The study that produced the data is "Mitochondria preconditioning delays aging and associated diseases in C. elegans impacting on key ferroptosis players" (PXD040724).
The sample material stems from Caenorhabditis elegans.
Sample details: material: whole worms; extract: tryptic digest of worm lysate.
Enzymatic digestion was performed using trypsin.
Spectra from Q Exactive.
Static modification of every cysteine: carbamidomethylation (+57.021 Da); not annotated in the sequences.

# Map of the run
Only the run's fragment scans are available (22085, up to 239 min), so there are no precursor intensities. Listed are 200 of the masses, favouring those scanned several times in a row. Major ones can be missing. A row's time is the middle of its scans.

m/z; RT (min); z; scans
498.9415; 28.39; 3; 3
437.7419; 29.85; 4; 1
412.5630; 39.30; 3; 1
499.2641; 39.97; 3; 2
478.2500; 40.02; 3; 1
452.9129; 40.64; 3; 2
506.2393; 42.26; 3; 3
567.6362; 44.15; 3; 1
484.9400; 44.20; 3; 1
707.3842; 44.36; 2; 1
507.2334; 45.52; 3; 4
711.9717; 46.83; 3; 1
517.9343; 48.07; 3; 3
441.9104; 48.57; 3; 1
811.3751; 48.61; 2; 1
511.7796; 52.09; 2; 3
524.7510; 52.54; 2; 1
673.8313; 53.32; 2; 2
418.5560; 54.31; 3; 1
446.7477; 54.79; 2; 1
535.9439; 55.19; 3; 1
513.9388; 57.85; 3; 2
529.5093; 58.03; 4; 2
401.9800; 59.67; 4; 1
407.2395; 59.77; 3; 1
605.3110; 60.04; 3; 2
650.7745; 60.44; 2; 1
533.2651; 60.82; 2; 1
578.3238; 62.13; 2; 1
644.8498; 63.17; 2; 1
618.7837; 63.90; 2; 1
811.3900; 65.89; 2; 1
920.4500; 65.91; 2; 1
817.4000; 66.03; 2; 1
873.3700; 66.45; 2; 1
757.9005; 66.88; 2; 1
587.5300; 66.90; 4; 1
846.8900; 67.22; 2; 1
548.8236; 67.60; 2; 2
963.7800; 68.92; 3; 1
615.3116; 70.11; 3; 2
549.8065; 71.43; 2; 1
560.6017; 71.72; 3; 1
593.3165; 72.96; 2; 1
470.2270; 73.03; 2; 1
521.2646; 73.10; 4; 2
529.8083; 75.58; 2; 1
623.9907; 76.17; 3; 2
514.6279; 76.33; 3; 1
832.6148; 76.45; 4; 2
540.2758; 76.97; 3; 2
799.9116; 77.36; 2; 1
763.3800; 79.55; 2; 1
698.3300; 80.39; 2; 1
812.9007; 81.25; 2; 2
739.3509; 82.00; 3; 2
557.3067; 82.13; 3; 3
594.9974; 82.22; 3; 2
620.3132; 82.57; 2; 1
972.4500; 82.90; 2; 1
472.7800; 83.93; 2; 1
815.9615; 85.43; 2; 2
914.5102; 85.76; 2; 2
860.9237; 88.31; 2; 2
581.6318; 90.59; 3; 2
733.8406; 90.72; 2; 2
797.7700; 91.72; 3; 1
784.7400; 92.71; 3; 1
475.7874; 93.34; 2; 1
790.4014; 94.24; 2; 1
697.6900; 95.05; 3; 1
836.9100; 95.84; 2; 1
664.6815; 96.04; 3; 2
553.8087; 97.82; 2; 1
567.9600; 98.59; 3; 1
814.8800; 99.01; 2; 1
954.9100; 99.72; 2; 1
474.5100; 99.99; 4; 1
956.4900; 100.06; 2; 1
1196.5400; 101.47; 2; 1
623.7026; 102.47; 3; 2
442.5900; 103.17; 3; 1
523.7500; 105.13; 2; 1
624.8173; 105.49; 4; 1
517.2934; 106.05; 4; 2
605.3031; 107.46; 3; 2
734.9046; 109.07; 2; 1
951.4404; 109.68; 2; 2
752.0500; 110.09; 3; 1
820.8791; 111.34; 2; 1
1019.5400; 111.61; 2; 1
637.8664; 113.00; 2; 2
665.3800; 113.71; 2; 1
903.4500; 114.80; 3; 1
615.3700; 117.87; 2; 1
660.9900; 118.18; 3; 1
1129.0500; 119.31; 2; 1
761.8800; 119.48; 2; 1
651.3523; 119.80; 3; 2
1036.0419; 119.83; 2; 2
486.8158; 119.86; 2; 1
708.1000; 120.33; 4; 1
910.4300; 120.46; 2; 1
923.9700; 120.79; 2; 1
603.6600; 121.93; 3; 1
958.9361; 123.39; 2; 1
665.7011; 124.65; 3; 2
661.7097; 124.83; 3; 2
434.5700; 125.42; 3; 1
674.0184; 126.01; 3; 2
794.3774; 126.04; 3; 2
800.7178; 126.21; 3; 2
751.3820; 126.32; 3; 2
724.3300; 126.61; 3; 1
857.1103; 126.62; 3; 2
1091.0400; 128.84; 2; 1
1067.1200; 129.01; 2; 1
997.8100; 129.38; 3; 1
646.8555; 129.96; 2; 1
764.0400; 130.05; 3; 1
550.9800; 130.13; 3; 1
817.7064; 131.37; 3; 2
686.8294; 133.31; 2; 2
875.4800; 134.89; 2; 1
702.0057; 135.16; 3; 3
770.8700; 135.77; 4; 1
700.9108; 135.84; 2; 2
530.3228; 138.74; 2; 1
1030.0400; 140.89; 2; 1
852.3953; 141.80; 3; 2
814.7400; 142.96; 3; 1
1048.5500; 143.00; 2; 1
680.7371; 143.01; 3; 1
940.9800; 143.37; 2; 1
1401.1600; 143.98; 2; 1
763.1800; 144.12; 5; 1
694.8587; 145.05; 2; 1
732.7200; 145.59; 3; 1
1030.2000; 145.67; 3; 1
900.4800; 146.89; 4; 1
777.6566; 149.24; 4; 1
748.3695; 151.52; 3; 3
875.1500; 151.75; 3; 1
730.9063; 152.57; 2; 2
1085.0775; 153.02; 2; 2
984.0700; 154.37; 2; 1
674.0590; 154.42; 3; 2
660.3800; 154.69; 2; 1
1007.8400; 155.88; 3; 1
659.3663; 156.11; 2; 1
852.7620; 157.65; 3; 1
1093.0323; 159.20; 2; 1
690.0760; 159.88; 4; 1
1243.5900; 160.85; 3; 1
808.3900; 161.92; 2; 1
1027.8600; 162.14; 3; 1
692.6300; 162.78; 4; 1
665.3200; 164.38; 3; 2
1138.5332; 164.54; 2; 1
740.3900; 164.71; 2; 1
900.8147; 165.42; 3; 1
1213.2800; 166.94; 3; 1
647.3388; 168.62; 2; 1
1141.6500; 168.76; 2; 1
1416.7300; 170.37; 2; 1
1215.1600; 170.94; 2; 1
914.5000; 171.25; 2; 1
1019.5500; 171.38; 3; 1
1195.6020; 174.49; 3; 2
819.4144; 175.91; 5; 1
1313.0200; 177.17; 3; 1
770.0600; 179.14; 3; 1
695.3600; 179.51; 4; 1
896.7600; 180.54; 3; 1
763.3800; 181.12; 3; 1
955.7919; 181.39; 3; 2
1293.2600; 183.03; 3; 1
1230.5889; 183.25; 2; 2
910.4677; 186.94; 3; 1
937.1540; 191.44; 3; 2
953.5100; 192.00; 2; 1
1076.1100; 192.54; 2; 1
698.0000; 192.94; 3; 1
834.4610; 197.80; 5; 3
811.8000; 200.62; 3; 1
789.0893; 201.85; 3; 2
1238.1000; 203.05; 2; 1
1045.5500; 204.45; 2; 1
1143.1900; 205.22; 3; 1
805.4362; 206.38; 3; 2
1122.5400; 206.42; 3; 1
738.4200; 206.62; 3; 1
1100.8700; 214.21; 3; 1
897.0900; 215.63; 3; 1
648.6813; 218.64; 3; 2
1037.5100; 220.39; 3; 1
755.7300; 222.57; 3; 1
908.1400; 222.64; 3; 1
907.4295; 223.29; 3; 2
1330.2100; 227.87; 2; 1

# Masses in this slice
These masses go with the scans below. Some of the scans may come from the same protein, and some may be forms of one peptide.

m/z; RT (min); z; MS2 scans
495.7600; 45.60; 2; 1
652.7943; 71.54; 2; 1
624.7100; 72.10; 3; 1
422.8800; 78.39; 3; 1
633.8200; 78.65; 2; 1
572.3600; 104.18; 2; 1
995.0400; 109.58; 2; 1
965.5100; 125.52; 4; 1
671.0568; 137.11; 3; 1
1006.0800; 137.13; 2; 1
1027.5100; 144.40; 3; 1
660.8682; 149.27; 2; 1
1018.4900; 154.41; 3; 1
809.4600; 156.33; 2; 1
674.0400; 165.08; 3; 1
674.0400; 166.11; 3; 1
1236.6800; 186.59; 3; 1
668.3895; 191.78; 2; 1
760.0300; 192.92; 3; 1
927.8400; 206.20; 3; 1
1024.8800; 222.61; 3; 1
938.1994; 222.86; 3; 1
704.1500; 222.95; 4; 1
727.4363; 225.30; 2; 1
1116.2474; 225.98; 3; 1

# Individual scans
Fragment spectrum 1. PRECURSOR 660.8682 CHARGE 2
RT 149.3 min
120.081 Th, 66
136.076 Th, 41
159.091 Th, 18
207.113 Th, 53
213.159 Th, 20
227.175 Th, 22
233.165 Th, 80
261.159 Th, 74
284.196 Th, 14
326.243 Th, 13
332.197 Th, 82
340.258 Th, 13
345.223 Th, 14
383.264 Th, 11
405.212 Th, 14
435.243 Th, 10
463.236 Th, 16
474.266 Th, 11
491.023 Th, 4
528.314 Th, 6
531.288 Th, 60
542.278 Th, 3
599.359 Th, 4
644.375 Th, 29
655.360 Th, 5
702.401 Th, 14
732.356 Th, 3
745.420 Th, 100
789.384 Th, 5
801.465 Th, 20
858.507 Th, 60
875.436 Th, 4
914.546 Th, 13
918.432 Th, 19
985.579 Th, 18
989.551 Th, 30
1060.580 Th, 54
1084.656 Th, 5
Assignments:
m/z 345.223: y3 +LGR
m/z 474.266: y4 +E
m/z 531.288: y5 +G
m/z 644.375: y6 +L
m/z 745.420: y7 +T
m/z 858.507: y8 +I
m/z 989.551: y9 +M
m/z 1060.580: y10 +A
m/z 261.159: b2 +LF
m/z 332.197: b3 +A
m/z 463.236: b4 +M
m/z 233.165: a2
m/z 435.243: a4
m/z 120.081: imm(F)
Peptide: LFAMITLGELGR
Confidence: 99%
Competing matches: none
From: Cullin-associated NEDD8-dissociated protein 1 (cand-1, G5ED41)

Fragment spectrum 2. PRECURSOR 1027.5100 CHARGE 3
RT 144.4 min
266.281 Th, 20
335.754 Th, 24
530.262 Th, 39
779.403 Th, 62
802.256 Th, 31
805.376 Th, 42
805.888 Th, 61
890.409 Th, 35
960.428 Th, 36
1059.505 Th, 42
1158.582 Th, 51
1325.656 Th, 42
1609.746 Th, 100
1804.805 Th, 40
Assignments:
m/z 779.403: y6
m/z 1609.746: y14
m/z 805.376: y14++
m/z 960.428: b9
m/z 1059.505: b10 +V
m/z 1158.582: b11 +V
Peptide: FVAQNGEDVVVVVNPDANGNYVYDNVLR with an M+1 precursor
Confidence: 50%
Competing matches: FVAQNGEDVVVVVN[Deamidated]PDANGNYVYDNVLR (prob. 10%)
Deamidation and a 13C precursor both add about 1 Da.
From: Dolichyl-diphosphooligosaccharide--protein glycosyltransferase subunit 2 (ostd-1, P91390), if the peptide is right

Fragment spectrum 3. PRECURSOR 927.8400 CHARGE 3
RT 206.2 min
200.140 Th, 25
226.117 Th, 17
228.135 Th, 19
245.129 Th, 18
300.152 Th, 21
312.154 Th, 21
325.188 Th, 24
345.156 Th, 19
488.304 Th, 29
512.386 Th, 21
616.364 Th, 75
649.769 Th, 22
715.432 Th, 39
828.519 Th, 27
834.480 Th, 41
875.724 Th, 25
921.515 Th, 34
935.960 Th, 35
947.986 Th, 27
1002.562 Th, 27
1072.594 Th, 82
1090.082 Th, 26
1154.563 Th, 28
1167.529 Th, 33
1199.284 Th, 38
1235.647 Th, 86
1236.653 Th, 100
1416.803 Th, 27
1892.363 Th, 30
Assignments:
m/z 488.304: y4
m/z 616.364: y5 +Q
m/z 715.432: y6 +V
m/z 828.519: y7 +L
m/z 1072.594: y9 +DE
m/z 1235.647: y10 +Y
m/z 834.480: b9
m/z 921.515: b10 +S
m/z 325.188: b4-H2O
m/z 1002.562: b11-H2O
m/z 200.140: int. IN-CO
m/z 228.135: int. IN
m/z 300.152: int. GEL
m/z 1236.653: y10 iso1
Peptide: AITGIGHLASVINGELYDELVQDLLK
Confidence: 90%
Competing matches: none
From: Cullin-associated NEDD8-dissociated protein 1 (cand-1, G5ED41)

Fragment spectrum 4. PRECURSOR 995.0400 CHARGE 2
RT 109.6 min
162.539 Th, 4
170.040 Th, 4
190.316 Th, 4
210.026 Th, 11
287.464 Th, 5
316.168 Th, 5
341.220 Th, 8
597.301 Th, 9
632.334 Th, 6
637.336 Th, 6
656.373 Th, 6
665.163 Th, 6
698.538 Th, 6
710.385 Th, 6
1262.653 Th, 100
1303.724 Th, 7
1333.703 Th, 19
Assignments:
m/z 1262.653: y13
m/z 1333.703: y14 +A
m/z 316.168: b3 +AMI
m/z 656.373: b6 +LNL
m/z 710.385: b7-NH3
m/z 341.220: int. ILN
Peptide: AMILNLAPSASSNATTTVVK
Confidence: 60%
Competing matches: none
From: Cullin-associated NEDD8-dissociated protein 1 (cand-1, G5ED41), if the peptide is right

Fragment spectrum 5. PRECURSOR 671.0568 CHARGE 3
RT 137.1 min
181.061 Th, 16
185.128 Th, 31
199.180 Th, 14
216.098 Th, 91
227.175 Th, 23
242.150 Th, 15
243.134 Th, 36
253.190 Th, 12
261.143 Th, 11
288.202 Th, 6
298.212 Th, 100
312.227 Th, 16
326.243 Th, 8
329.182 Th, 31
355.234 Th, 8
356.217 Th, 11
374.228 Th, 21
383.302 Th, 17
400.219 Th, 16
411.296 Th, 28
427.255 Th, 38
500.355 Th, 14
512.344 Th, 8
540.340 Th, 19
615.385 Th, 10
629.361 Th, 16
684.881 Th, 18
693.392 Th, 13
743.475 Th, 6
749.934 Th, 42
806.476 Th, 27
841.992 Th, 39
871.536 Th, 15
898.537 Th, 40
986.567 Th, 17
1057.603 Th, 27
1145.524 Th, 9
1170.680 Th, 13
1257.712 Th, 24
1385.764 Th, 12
Assignments:
m/z 288.202: y2 +LR
m/z 500.355: y4 +VL
m/z 615.385: y5 +D
m/z 743.475: y6 +K
m/z 871.536: y7 +Q
m/z 986.567: y8 +D
m/z 1057.603: y9 +A
m/z 1170.680: y10 +L
m/z 1257.712: y11 +S
m/z 629.361: y11++
m/z 1385.764: y12 +Q
m/z 693.392: y12++
m/z 749.934: y13++ +I
m/z 806.476: y14++ +I
m/z 841.992: y15++ +A
m/z 898.537: y16++ +L
m/z 216.098: b2 +SQ
m/z 329.182: b3 +L
m/z 400.219: b4 +A
m/z 684.881: y12-NH3++
m/z 185.128: int. LA
m/z 199.180: int. II-CO
m/z 227.175: int. II
m/z 242.150: int. QL
m/z 298.212: int. LAI
m/z 326.243: int. VLL
m/z 355.234: int. IIQ
m/z 411.296: int. LAII
Peptide: SQLAIIQSLADQKDVLLR
Confidence: 99%
Competing matches: none
From: Cullin-associated NEDD8-dissociated protein 1 (cand-1, G5ED41)

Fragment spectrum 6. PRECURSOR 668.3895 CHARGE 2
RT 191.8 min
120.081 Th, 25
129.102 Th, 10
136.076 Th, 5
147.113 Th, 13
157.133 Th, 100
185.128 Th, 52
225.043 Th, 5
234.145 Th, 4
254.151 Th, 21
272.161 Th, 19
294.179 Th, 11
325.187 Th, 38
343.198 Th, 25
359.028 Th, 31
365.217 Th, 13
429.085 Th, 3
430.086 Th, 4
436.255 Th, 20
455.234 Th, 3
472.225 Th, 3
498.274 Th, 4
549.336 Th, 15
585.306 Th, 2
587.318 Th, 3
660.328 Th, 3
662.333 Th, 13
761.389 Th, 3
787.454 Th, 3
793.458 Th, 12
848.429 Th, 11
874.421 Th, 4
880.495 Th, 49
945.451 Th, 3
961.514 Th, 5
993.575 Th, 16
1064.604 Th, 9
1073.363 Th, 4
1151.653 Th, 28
Assignments:
m/z 147.113: y1 +K
m/z 294.179: y2 +F
m/z 365.217: y3 +A
m/z 436.255: y4 +A
m/z 549.336: y5 +L
m/z 793.458: y7 +ML
m/z 880.495: y8 +S
m/z 993.575: y9 +I
m/z 1064.604: y10 +A
m/z 1151.653: y11 +S
m/z 185.128: b2 +AI
m/z 272.161: b3 +S
m/z 343.198: b4 +A
m/z 129.102: y1-H2O
m/z 254.151: b3-H2O
m/z 325.187: b4-H2O
m/z 157.133: a2
m/z 120.081: imm(F)
Peptide: AISAISMLLAAFK
Confidence: 99%
Competing matches: none
From: Cullin-associated NEDD8-dissociated protein 1 (cand-1, G5ED41)

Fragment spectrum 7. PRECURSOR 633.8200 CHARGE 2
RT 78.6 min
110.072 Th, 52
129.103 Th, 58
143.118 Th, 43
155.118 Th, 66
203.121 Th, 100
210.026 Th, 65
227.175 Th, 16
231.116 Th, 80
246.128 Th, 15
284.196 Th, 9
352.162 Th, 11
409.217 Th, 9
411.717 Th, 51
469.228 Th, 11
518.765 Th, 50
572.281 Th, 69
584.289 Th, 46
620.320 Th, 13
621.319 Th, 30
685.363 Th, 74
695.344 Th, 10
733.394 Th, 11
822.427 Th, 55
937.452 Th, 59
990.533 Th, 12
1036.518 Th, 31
Assignments:
m/z 409.217: y3 +SFR
m/z 572.281: y4 +Y
m/z 685.363: y5 +L
m/z 822.427: y6 +H
m/z 411.717: y6++
m/z 937.452: y7 +D
m/z 469.228: y7++
m/z 1036.518: y8 +V
m/z 518.765: y8++
m/z 584.289: y9++ +M
m/z 231.116: b2 +VM
m/z 695.344: b6
m/z 203.121: a2
m/z 352.162: int. VDH
m/z 110.072: imm(H)
Peptide: VMVDHLYSFR
Confidence: 99%
Competing matches: none
From: Cullin-associated NEDD8-dissociated protein 1 (cand-1, G5ED41)

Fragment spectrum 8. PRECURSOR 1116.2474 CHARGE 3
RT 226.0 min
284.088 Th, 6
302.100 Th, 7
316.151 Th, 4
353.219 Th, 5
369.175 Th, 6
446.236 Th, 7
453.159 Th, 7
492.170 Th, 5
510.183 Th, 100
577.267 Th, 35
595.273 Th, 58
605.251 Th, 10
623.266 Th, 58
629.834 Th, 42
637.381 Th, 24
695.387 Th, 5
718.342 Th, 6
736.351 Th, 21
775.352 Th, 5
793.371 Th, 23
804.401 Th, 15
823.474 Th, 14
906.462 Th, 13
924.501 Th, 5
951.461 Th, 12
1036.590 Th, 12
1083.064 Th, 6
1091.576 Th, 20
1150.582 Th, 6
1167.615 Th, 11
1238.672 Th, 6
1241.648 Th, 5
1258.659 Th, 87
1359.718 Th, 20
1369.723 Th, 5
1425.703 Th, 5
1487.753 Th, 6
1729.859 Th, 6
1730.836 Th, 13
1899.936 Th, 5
Assignments:
m/z 446.236: y4
m/z 577.267: y5 +M
m/z 804.401: y7 +NL
m/z 951.461: y8 +F
m/z 1258.659: y11 +PPL
m/z 629.834: y11++
m/z 1359.718: y12 +T
m/z 1487.753: y13 +Q
m/z 1729.859: y15 +NQ
m/z 1241.648: y11-NH3
m/z 453.159: b4-NH3
m/z 510.183: b5-NH3
m/z 623.266: b6-NH3
m/z 736.351: b7-NH3
m/z 793.371: b8-NH3
m/z 906.462: b9-NH3
m/z 284.088: int. EDG-H2O
m/z 302.100: int. EDG
m/z 353.219: int. PALA
Peptide: QPEDGIIGLGWPALAVNQQTPPLFNLMNQGK
Confidence: 90%
Competing matches: none
From: Aspartic protease 10 (hrg-7, Q18020)

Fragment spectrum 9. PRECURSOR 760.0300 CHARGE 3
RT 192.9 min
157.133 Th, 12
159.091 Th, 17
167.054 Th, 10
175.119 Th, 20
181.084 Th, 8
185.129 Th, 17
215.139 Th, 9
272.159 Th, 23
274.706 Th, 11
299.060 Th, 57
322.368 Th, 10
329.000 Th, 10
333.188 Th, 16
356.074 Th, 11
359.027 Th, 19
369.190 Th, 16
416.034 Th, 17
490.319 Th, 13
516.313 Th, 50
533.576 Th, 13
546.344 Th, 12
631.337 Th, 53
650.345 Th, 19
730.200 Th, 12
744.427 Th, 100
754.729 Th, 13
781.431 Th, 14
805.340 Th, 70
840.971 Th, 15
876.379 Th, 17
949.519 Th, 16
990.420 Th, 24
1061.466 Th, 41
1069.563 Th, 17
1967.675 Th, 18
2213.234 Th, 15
Assignments:
m/z 175.119: y1 +R
m/z 333.188: y3 +GT
m/z 805.340: y8
m/z 876.379: y9 +A
m/z 990.420: y10 +N
m/z 1061.466: y11 +A
m/z 272.159: b3 +SAI
m/z 159.091: imm(W)
Peptide: SAIVDIWGMLMANAGGNEDGTR
Confidence: 90%
Competing matches: none
From: Cullin-associated NEDD8-dissociated protein 1 (cand-1, G5ED41)

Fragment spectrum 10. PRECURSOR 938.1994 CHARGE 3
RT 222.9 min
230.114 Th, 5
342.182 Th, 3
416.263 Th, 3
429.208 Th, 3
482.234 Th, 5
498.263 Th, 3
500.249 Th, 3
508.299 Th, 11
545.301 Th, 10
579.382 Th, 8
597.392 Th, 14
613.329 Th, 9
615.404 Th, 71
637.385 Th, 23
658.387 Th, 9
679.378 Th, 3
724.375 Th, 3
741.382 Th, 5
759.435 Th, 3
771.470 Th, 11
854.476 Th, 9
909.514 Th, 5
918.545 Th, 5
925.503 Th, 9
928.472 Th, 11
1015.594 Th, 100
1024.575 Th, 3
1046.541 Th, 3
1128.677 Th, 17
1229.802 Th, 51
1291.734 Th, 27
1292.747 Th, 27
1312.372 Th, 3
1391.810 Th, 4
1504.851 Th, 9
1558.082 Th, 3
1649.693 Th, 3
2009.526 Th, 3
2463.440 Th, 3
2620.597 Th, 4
Assignments:
m/z 416.263: y3 +QIR
m/z 545.301: y4 +E
m/z 658.387: y5 +L
m/z 771.470: y6 +I
m/z 918.545: y7 +F
m/z 1015.594: y8 +P
m/z 508.299: y8++
m/z 1128.677: y9 +L
m/z 1291.734: y10 +Y
m/z 1504.851: y12 +NV
m/z 230.114: b3 +SAA
m/z 429.208: b5 +AQ
m/z 500.249: b6 +A
m/z 613.329: b7 +L
m/z 741.382: b9 +GA
m/z 854.476: b10 +L
m/z 925.503: b11 +A
m/z 1024.575: b12 +V
m/z 482.234: b6-H2O
m/z 724.375: b9-NH3
m/z 1292.747: y10 iso1
Peptide: SAAAQALGALAVGNLNVYLPFILEQIR
Confidence: 99%
Competing matches: none
From: Cullin-associated NEDD8-dissociated protein 1 (cand-1, G5ED41)

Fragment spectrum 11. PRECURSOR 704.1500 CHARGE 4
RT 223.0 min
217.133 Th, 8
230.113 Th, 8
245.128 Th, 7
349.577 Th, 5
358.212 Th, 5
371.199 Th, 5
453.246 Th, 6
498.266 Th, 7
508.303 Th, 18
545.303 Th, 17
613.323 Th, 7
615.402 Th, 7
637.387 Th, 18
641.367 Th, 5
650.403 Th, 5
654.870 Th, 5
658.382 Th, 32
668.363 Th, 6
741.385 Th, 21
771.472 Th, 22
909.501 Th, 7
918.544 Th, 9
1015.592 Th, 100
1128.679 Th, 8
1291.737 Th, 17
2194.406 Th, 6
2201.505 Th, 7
Assignments:
m/z 545.303: y4
m/z 658.382: y5 +L
m/z 771.472: y6 +I
m/z 918.544: y7 +F
m/z 1015.592: y8 +P
m/z 508.303: y8++
m/z 1128.679: y9 +L
m/z 1291.737: y10 +Y
m/z 230.113: b3 +SAA
m/z 613.323: b7
m/z 741.385: b9 +GA
m/z 641.367: y5-NH3
m/z 217.133: int. PF-CO
m/z 245.128: int. PF
m/z 358.212: int. LPF
Peptide: SAAAQALGALAVGNLNVYLPFILEQIR with an M+1 precursor
Confidence: 80%
Competing matches: SAAAQALGALAVGNLN[Deamidated]VYLPFILEQIR (prob. 5%)
Deamidation and a 13C precursor both add about 1 Da.
From: Cullin-associated NEDD8-dissociated protein 1 (cand-1, G5ED41)

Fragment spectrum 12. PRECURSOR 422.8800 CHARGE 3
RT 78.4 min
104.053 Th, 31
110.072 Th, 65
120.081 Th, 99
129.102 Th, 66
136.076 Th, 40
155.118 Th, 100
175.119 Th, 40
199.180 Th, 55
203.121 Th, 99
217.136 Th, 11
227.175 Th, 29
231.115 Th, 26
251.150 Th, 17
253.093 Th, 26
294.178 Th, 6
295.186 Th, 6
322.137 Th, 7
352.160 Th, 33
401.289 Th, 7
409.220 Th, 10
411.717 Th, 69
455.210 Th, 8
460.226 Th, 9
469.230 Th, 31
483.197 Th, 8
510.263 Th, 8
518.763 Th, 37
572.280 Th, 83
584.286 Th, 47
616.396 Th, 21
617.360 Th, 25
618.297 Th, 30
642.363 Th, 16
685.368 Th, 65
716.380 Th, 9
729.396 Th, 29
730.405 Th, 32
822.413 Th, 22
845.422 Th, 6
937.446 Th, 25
The same neutral mass as scan 7, at another charge and at about the same time. Shared peaks include scan 7's y4, y5, y6, y6++, y7, y7++, y8++ and y9++.
Assignments:
m/z 175.119: y1 +R
m/z 409.220: y3 +SF
m/z 572.280: y4 +Y
m/z 685.368: y5 +L
m/z 822.413: y6 +H
m/z 411.717: y6++
m/z 937.446: y7 +D
m/z 469.230: y7++
m/z 518.763: y8++ +V
m/z 584.286: y9++ +M
m/z 231.115: b2 +VM
m/z 460.226: y7-H2O++
m/z 203.121: a2
m/z 251.150: int. HL
m/z 253.093: int. DH
m/z 352.160: int. VDH
m/z 104.053: imm(M)
m/z 110.072: imm(H)
m/z 120.081: imm(F)
m/z 136.076: imm(Y)
Peptide: VMVDHLYSFR
Confidence: 99%
Competing matches: none
From: Cullin-associated NEDD8-dissociated protein 1 (cand-1, G5ED41)

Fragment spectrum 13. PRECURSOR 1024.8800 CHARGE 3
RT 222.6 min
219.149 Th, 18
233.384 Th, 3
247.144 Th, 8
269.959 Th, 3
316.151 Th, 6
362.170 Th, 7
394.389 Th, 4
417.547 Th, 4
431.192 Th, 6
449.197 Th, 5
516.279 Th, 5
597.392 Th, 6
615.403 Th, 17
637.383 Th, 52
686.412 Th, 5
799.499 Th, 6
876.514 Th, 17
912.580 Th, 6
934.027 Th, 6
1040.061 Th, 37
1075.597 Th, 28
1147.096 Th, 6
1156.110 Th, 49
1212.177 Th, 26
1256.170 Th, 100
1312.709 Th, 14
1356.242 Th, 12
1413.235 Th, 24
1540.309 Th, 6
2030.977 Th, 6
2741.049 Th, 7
Assignments:
m/z 686.412: y6
m/z 799.499: y7 +I
m/z 912.580: y8 +L
m/z 876.514: y16++
m/z 934.027: y17++ +D
m/z 1040.061: y19++ +PD
m/z 1075.597: y20++ +A
m/z 1413.235: y26++
m/z 247.144: b2 +FV
m/z 362.170: b3 +D
m/z 449.197: b4 +S
m/z 1147.096: y21-NH3++
m/z 431.192: b4-H2O
m/z 219.149: a2
Peptide: FVDSLSLCAPDDAARVDVLDLIGEVLLR with an M+1 precursor
Confidence: 90%
Competing matches: none
From: Cullin-associated NEDD8-dissociated protein 1 (cand-1, G5ED41)

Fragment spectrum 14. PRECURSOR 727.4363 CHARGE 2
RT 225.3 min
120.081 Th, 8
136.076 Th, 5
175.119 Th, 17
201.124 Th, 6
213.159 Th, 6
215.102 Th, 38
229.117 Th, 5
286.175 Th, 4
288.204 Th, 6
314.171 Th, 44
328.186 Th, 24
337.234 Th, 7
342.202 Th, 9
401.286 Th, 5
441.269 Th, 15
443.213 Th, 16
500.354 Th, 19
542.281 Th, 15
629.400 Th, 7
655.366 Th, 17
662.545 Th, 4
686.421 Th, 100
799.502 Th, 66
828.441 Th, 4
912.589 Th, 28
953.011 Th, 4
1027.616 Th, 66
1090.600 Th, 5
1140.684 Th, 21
Assignments:
m/z 175.119: y1 +R
m/z 288.204: y2 +L
m/z 401.286: y3 +L
m/z 500.354: y4 +V
m/z 629.400: y5 +E
m/z 686.421: y6 +G
m/z 799.502: y7 +I
m/z 912.589: y8 +L
m/z 1027.616: y9 +D
m/z 1140.684: y10 +L
m/z 215.102: b2 +VD
m/z 314.171: b3 +V
m/z 542.281: b5 +LD
m/z 655.366: b6 +L
m/z 286.175: a3
m/z 201.124: int. LD-CO
m/z 213.159: int. VL
m/z 229.117: int. LD
m/z 328.186: int. DVL
m/z 342.202: int. LDL
m/z 441.269: int. VLDL
m/z 443.213: int. DVLD
Peptide: VDVLDLIGEVLLR
Confidence: 99%
Competing matches: none
From: Cullin-associated NEDD8-dissociated protein 1 (cand-1, G5ED41)

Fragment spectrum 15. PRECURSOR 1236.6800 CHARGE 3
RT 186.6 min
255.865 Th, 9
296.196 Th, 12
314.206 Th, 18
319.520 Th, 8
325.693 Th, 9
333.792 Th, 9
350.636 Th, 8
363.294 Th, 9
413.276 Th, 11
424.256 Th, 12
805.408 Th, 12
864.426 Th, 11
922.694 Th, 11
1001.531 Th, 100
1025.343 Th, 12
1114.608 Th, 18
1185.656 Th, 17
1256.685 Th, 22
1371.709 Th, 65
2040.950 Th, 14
Assignments:
m/z 805.408: y7
m/z 1001.531: y9 +PV
m/z 1114.608: y10 +L
m/z 1185.656: y11 +A
m/z 1256.685: y12 +A
m/z 1371.709: y13 +D
m/z 314.206: b3 +ISL
m/z 424.256: y4-H2O
m/z 296.196: b3-H2O
m/z 413.276: int. SLLV
Peptide: ISLLVGDVTIKNPINWQFANIDAALPVAYEPTPK
Confidence: 60%
Competing matches: none
From: Dolichyl-diphosphooligosaccharide--protein glycosyltransferase subunit 2 (ostd-1, P91390), if the peptide is right

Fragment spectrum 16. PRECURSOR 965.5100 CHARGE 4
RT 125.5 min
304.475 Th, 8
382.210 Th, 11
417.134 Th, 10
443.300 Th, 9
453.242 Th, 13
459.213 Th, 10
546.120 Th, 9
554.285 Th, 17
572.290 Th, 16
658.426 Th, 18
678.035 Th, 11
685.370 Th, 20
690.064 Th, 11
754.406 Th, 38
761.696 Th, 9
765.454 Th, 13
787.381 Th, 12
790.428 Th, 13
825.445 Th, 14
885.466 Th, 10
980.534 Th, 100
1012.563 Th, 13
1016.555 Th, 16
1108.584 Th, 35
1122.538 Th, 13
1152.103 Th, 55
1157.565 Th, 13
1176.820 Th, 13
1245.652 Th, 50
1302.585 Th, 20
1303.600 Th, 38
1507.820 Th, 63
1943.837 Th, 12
Assignments: none
Peptide: unassigned

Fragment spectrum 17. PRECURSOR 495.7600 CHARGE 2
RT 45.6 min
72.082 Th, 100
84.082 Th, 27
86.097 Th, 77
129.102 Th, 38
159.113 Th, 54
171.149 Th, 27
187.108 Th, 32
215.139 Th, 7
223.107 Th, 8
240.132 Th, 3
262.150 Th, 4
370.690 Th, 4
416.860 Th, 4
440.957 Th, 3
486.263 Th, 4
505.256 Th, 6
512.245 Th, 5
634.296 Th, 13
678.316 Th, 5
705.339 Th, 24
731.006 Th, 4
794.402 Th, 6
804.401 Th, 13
Assignments:
m/z 505.256: y4
m/z 634.296: y5 +E
m/z 705.339: y6 +A
m/z 804.401: y7 +V
m/z 187.108: b2 +SV
m/z 486.263: b5 +VAE
m/z 159.113: a2
m/z 72.082: imm(V)
m/z 86.097: imm(L/I)
Peptide: SVVAECLGR
Confidence: 90%
Competing matches: none
From: Cullin-associated NEDD8-dissociated protein 1 (cand-1, G5ED41)

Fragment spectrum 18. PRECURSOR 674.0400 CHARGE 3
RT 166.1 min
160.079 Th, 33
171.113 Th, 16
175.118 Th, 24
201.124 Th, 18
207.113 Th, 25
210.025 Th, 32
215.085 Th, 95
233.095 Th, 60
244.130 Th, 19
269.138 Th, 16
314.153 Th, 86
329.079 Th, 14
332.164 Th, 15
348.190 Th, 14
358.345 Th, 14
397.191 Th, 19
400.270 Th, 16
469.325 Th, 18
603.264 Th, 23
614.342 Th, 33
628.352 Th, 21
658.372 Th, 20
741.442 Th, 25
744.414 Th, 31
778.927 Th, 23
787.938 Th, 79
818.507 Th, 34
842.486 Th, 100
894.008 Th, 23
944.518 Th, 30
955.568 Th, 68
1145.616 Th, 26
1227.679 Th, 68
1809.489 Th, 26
Assignments:
m/z 175.118: y1 +R
m/z 400.270: y3 +PK
m/z 628.352: y5 +NN
m/z 741.442: y6 +L
m/z 842.486: y7 +T
m/z 955.568: y8 +L
m/z 1227.679: y11 +SNA
m/z 614.342: y11++
m/z 744.414: y13++ +FI
m/z 787.938: y14++ +S
m/z 894.008: y16++ +VL
m/z 233.095: b2 +MT
m/z 332.164: b3 +V
m/z 778.927: y14-H2O++
m/z 215.085: b2-H2O
m/z 314.153: b3-H2O
m/z 201.124: int. TV
m/z 348.190: int. LSF
Peptide: MTVLSFISNALTLNNPKR with an M+1 precursor
Confidence: 99%
Competing matches: none
From: Cullin-associated NEDD8-dissociated protein 1 (cand-1, G5ED41)

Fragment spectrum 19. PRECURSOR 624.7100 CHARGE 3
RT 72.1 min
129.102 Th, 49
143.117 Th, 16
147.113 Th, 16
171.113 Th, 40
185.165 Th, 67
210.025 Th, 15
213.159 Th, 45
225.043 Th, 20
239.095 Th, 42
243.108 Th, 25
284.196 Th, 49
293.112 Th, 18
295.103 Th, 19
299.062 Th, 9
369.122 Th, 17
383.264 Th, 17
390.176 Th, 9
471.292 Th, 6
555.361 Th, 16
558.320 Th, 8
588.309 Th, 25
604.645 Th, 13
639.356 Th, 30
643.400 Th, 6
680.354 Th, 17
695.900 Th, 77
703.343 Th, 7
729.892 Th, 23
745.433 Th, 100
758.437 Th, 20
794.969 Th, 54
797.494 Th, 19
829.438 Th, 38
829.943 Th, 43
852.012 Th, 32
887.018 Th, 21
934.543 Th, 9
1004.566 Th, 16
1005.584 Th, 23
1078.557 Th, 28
Assignments:
m/z 555.361: y5
m/z 797.494: y7 +NK
m/z 934.543: y8 +H
m/z 1005.584: y9 +A
m/z 639.356: y12++ +NSA
m/z 695.900: y13++ +L
m/z 745.433: y14++ +V
m/z 794.969: y15++ +V
m/z 887.018: y17++ +AL
m/z 171.113: b2 +VA
m/z 284.196: b3 +L
m/z 383.264: b4 +V
m/z 143.117: a2
m/z 185.165: int. LV-CO
m/z 213.159: int. LV
Peptide: VALVVLNSAAHNKPALVR
Confidence: 99%
Competing matches: none
From: Cullin-associated NEDD8-dissociated protein 1 (cand-1, G5ED41)

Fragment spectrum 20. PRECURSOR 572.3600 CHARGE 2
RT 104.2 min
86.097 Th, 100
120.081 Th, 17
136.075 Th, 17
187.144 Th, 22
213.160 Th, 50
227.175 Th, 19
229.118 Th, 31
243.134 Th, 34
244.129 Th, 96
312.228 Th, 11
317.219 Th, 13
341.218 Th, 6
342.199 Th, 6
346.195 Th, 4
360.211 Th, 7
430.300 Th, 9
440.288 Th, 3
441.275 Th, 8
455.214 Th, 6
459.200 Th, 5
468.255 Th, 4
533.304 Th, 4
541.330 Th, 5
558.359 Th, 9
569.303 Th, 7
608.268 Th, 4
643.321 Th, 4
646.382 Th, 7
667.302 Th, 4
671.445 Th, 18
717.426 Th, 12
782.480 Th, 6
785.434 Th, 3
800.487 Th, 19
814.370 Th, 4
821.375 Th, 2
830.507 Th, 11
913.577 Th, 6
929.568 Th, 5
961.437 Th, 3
Assignments:
m/z 533.304: y5
m/z 646.382: y6 +L
m/z 717.426: y7 +A
m/z 830.507: y8 +I
m/z 929.568: y9 +V
m/z 187.144: a2
m/z 86.097: imm(L/I)
Peptide: TLVIALSTVAR
Confidence: 99%
Competing matches: none
From: Cullin-associated NEDD8-dissociated protein 1 (cand-1, G5ED41)

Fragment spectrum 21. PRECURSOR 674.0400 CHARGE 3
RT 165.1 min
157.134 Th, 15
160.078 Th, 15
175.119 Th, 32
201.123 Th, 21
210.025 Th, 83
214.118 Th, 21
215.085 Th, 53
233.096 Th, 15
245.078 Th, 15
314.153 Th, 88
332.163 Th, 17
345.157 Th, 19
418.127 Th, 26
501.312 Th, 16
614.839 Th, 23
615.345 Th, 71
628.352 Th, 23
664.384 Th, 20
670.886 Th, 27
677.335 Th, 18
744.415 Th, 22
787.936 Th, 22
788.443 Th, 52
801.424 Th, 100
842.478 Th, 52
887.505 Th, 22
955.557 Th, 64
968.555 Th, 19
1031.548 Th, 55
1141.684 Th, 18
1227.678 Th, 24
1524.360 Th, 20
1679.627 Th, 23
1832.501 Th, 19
Assignments:
m/z 175.119: y1 +R
m/z 628.352: y5
m/z 842.478: y7 +TL
m/z 955.557: y8 +L
m/z 1227.678: y11 +SNA
m/z 670.886: y12++ +I
m/z 744.415: y13++ +F
m/z 787.936: y14++ +S
m/z 233.096: b2 +MT
m/z 332.163: b3 +V
m/z 215.085: b2-H2O
m/z 314.153: b3-H2O
m/z 788.443: y14++ iso1
Peptide: MTVLSFISNALTLNNPKR with an M+1 precursor
Confidence: 99%
Competing matches: none
From: Cullin-associated NEDD8-dissociated protein 1 (cand-1, G5ED41)

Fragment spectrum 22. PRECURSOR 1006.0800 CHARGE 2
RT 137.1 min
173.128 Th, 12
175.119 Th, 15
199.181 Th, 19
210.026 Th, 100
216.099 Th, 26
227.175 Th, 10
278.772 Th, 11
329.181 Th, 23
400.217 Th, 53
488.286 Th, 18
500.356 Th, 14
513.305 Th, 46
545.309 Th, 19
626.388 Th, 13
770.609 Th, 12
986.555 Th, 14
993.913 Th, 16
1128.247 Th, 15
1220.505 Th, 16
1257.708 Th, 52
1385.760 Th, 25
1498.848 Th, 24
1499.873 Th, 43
The same neutral mass as scan 5, in a different charge state and at about the same time. Shared peaks include scan 5's b2, b3, b4, y4, y8, y11 and y12.
Assignments:
m/z 175.119: y1 +R
m/z 500.356: y4 +VLL
m/z 986.555: y8
m/z 1257.708: y11 +SLA
m/z 1385.760: y12 +Q
m/z 1498.848: y13 +I
m/z 216.099: b2 +SQ
m/z 329.181: b3 +L
m/z 400.217: b4 +A
m/z 513.305: b5 +I
m/z 626.388: b6 +I
m/z 199.181: int. II-CO
m/z 227.175: int. II
Peptide: SQLAIIQSLADQKDVLLR
Confidence: 99%
Competing matches: none
From: Cullin-associated NEDD8-dissociated protein 1 (cand-1, G5ED41)

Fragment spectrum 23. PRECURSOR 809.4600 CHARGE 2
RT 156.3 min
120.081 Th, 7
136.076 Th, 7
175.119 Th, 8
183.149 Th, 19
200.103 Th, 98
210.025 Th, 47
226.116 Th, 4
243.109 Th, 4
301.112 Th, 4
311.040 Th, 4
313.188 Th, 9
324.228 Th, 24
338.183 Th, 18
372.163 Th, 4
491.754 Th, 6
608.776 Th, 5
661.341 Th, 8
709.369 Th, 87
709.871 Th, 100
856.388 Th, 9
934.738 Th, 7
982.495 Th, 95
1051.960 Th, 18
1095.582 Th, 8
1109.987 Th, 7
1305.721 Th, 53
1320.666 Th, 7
Assignments:
m/z 175.119: y1 +R
m/z 338.183: y2 +Y
m/z 982.495: y8
m/z 491.754: y8++
m/z 1095.582: y9 +I
m/z 1305.721: y11 +PI
m/z 200.103: b2 +AQ
m/z 313.188: b3 +I
m/z 324.228: int. IPI
m/z 120.081: imm(F)
m/z 136.076: imm(Y)
Peptide: AQIPIIPVVFSDYR
Confidence: 90%
Competing matches: none
From: Putative 1-acyl-sn-glycerol-3-phosphate acyltransferase acl-2 (acl-2, Q22267)

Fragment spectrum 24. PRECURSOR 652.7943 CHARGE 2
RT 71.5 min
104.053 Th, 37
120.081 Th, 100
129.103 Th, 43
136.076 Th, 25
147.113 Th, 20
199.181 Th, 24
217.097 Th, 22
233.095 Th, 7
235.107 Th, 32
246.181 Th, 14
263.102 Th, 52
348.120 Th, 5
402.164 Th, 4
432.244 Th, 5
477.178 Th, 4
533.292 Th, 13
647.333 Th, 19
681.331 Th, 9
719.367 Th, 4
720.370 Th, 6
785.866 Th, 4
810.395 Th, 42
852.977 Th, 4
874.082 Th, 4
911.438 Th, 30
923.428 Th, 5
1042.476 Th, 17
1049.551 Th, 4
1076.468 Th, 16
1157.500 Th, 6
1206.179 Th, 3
Assignments:
m/z 147.113: y1 +K
m/z 246.181: y2 +V
m/z 432.244: y4 +GE
m/z 533.292: y5 +T
m/z 647.333: y6 +N
m/z 810.395: y7 +Y
m/z 911.438: y8 +T
m/z 1042.476: y9 +M
m/z 1157.500: y10 +D
m/z 263.102: b2 +FD
m/z 129.103: y1-H2O
m/z 477.178: b4-H2O
m/z 235.107: a2
m/z 233.095: int. MT
m/z 348.120: int. DMT
m/z 402.164: int. NTGE
m/z 104.053: imm(M)
m/z 120.081: imm(F)
m/z 136.076: imm(Y)
Peptide: FDMTYNTGEVK
Confidence: 99%
Competing matches: none
From: Aspartic protease 10 (hrg-7, Q18020)

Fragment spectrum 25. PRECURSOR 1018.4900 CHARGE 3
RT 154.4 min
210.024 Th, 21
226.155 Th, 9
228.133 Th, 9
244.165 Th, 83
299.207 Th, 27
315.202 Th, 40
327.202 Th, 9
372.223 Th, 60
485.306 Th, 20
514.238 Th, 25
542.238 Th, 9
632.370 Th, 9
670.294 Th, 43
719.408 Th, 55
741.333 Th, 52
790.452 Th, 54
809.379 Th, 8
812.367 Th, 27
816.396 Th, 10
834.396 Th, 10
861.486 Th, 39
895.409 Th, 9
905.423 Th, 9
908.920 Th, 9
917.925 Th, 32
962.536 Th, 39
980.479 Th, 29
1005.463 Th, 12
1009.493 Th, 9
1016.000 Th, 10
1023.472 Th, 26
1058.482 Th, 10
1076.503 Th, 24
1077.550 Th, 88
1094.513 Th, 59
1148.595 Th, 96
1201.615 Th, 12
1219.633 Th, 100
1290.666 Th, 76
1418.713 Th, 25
Assignments:
m/z 244.165: y2 +PK
m/z 315.202: y3 +A
m/z 372.223: y4 +G
m/z 485.306: y5 +I
m/z 632.370: y6 +F
m/z 719.408: y7 +S
m/z 790.452: y8 +A
m/z 861.486: y9 +A
m/z 962.536: y10 +T
m/z 1077.550: y11 +D
m/z 1148.595: y12 +A
m/z 1219.633: y13 +A
m/z 1290.666: y14 +A
m/z 1418.713: y15 +Q
m/z 980.479: y20++
m/z 1016.000: y21++ +A
m/z 228.133: b3 +LGG
m/z 327.202: b4 +V
m/z 895.409: b10
m/z 1023.472: b11 +Q
m/z 1094.513: b12 +A
m/z 226.155: y2-H2O
m/z 1201.615: y13-H2O
m/z 1005.463: b11-H2O
m/z 1076.503: b12-H2O
m/z 299.207: a4
m/z 542.238: int. PNSGW
m/z 670.294: int. PNSGWQ
Peptide: LGGVSSGSYSQAPNSGWQAAADTAASFIGAPK
Confidence: 99%
Competing matches: none
From: Aspartic protease 10 (hrg-7, Q18020)

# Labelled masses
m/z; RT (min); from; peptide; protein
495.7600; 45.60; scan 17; SVVAECLGR; cand-1
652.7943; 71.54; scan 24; FDMTYNTGEVK; hrg-7
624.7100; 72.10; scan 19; VALVVLNSAAHNKPALVR; cand-1
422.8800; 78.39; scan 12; VMVDHLYSFR; cand-1
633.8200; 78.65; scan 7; VMVDHLYSFR; cand-1
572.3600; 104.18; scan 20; TLVIALSTVAR; cand-1
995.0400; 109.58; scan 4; AMILNLAPSASSNATTTVVK (uncertain); cand-1, if the peptide is right
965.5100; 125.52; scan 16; not assigned; -
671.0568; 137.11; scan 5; SQLAIIQSLADQKDVLLR; cand-1
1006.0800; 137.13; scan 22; SQLAIIQSLADQKDVLLR; cand-1
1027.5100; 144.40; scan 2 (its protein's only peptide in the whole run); FVAQNGEDVVVVVNPDANGNYVYDNVLR with an M+1 precursor (only a guess); ostd-1, if the peptide is right (rests on one peptide)
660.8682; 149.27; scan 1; LFAMITLGELGR; cand-1
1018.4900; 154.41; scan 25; LGGVSSGSYSQAPNSGWQAAADTAASFIGAPK; hrg-7
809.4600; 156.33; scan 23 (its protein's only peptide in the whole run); AQIPIIPVVFSDYR; acl-2 (rests on one peptide)
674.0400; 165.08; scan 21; MTVLSFISNALTLNNPKR with an M+1 precursor; cand-1
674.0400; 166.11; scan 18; MTVLSFISNALTLNNPKR with an M+1 precursor; cand-1
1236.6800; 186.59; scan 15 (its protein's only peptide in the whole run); ISLLVGDVTIKNPINWQFANIDAALPVAYEPTPK (uncertain); ostd-1, if the peptide is right (rests on one peptide)
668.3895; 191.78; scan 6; AISAISMLLAAFK; cand-1
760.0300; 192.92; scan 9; SAIVDIWGMLMANAGGNEDGTR; cand-1
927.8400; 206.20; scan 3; AITGIGHLASVINGELYDELVQDLLK; cand-1
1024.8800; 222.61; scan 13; FVDSLSLCAPDDAARVDVLDLIGEVLLR with an M+1 precursor; cand-1
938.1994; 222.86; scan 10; SAAAQALGALAVGNLNVYLPFILEQIR; cand-1
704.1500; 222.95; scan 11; SAAAQALGALAVGNLNVYLPFILEQIR with an M+1 precursor (uncertain); cand-1
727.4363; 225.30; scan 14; VDVLDLIGEVLLR; cand-1
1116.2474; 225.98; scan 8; QPEDGIIGLGWPALAVNQQTPPLFNLMNQGK; hrg-7

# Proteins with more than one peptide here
- Scans 1, 3, 5, 6, 7, 9, 10, 11, 12, 13, 14, 17, 18, 19, 20, 21 and 22: 13 peptides of Cullin-associated NEDD8-dissociated protein 1 (cand-1, G5ED41). These scans cover residues 137-164, 179-188, 195-220, 239-249, 451-468, 525-542, 616-628, 864-875, 906-932, 967-997 and 1065-1082 of its 1274 residues. Scan 4 may belong here too.
- Scans 8, 24 and 25: 3 peptides of Aspartic protease 10 (hrg-7, Q18020). These scans cover residues 169-179, 214-244 and 297-328 of its 428 residues.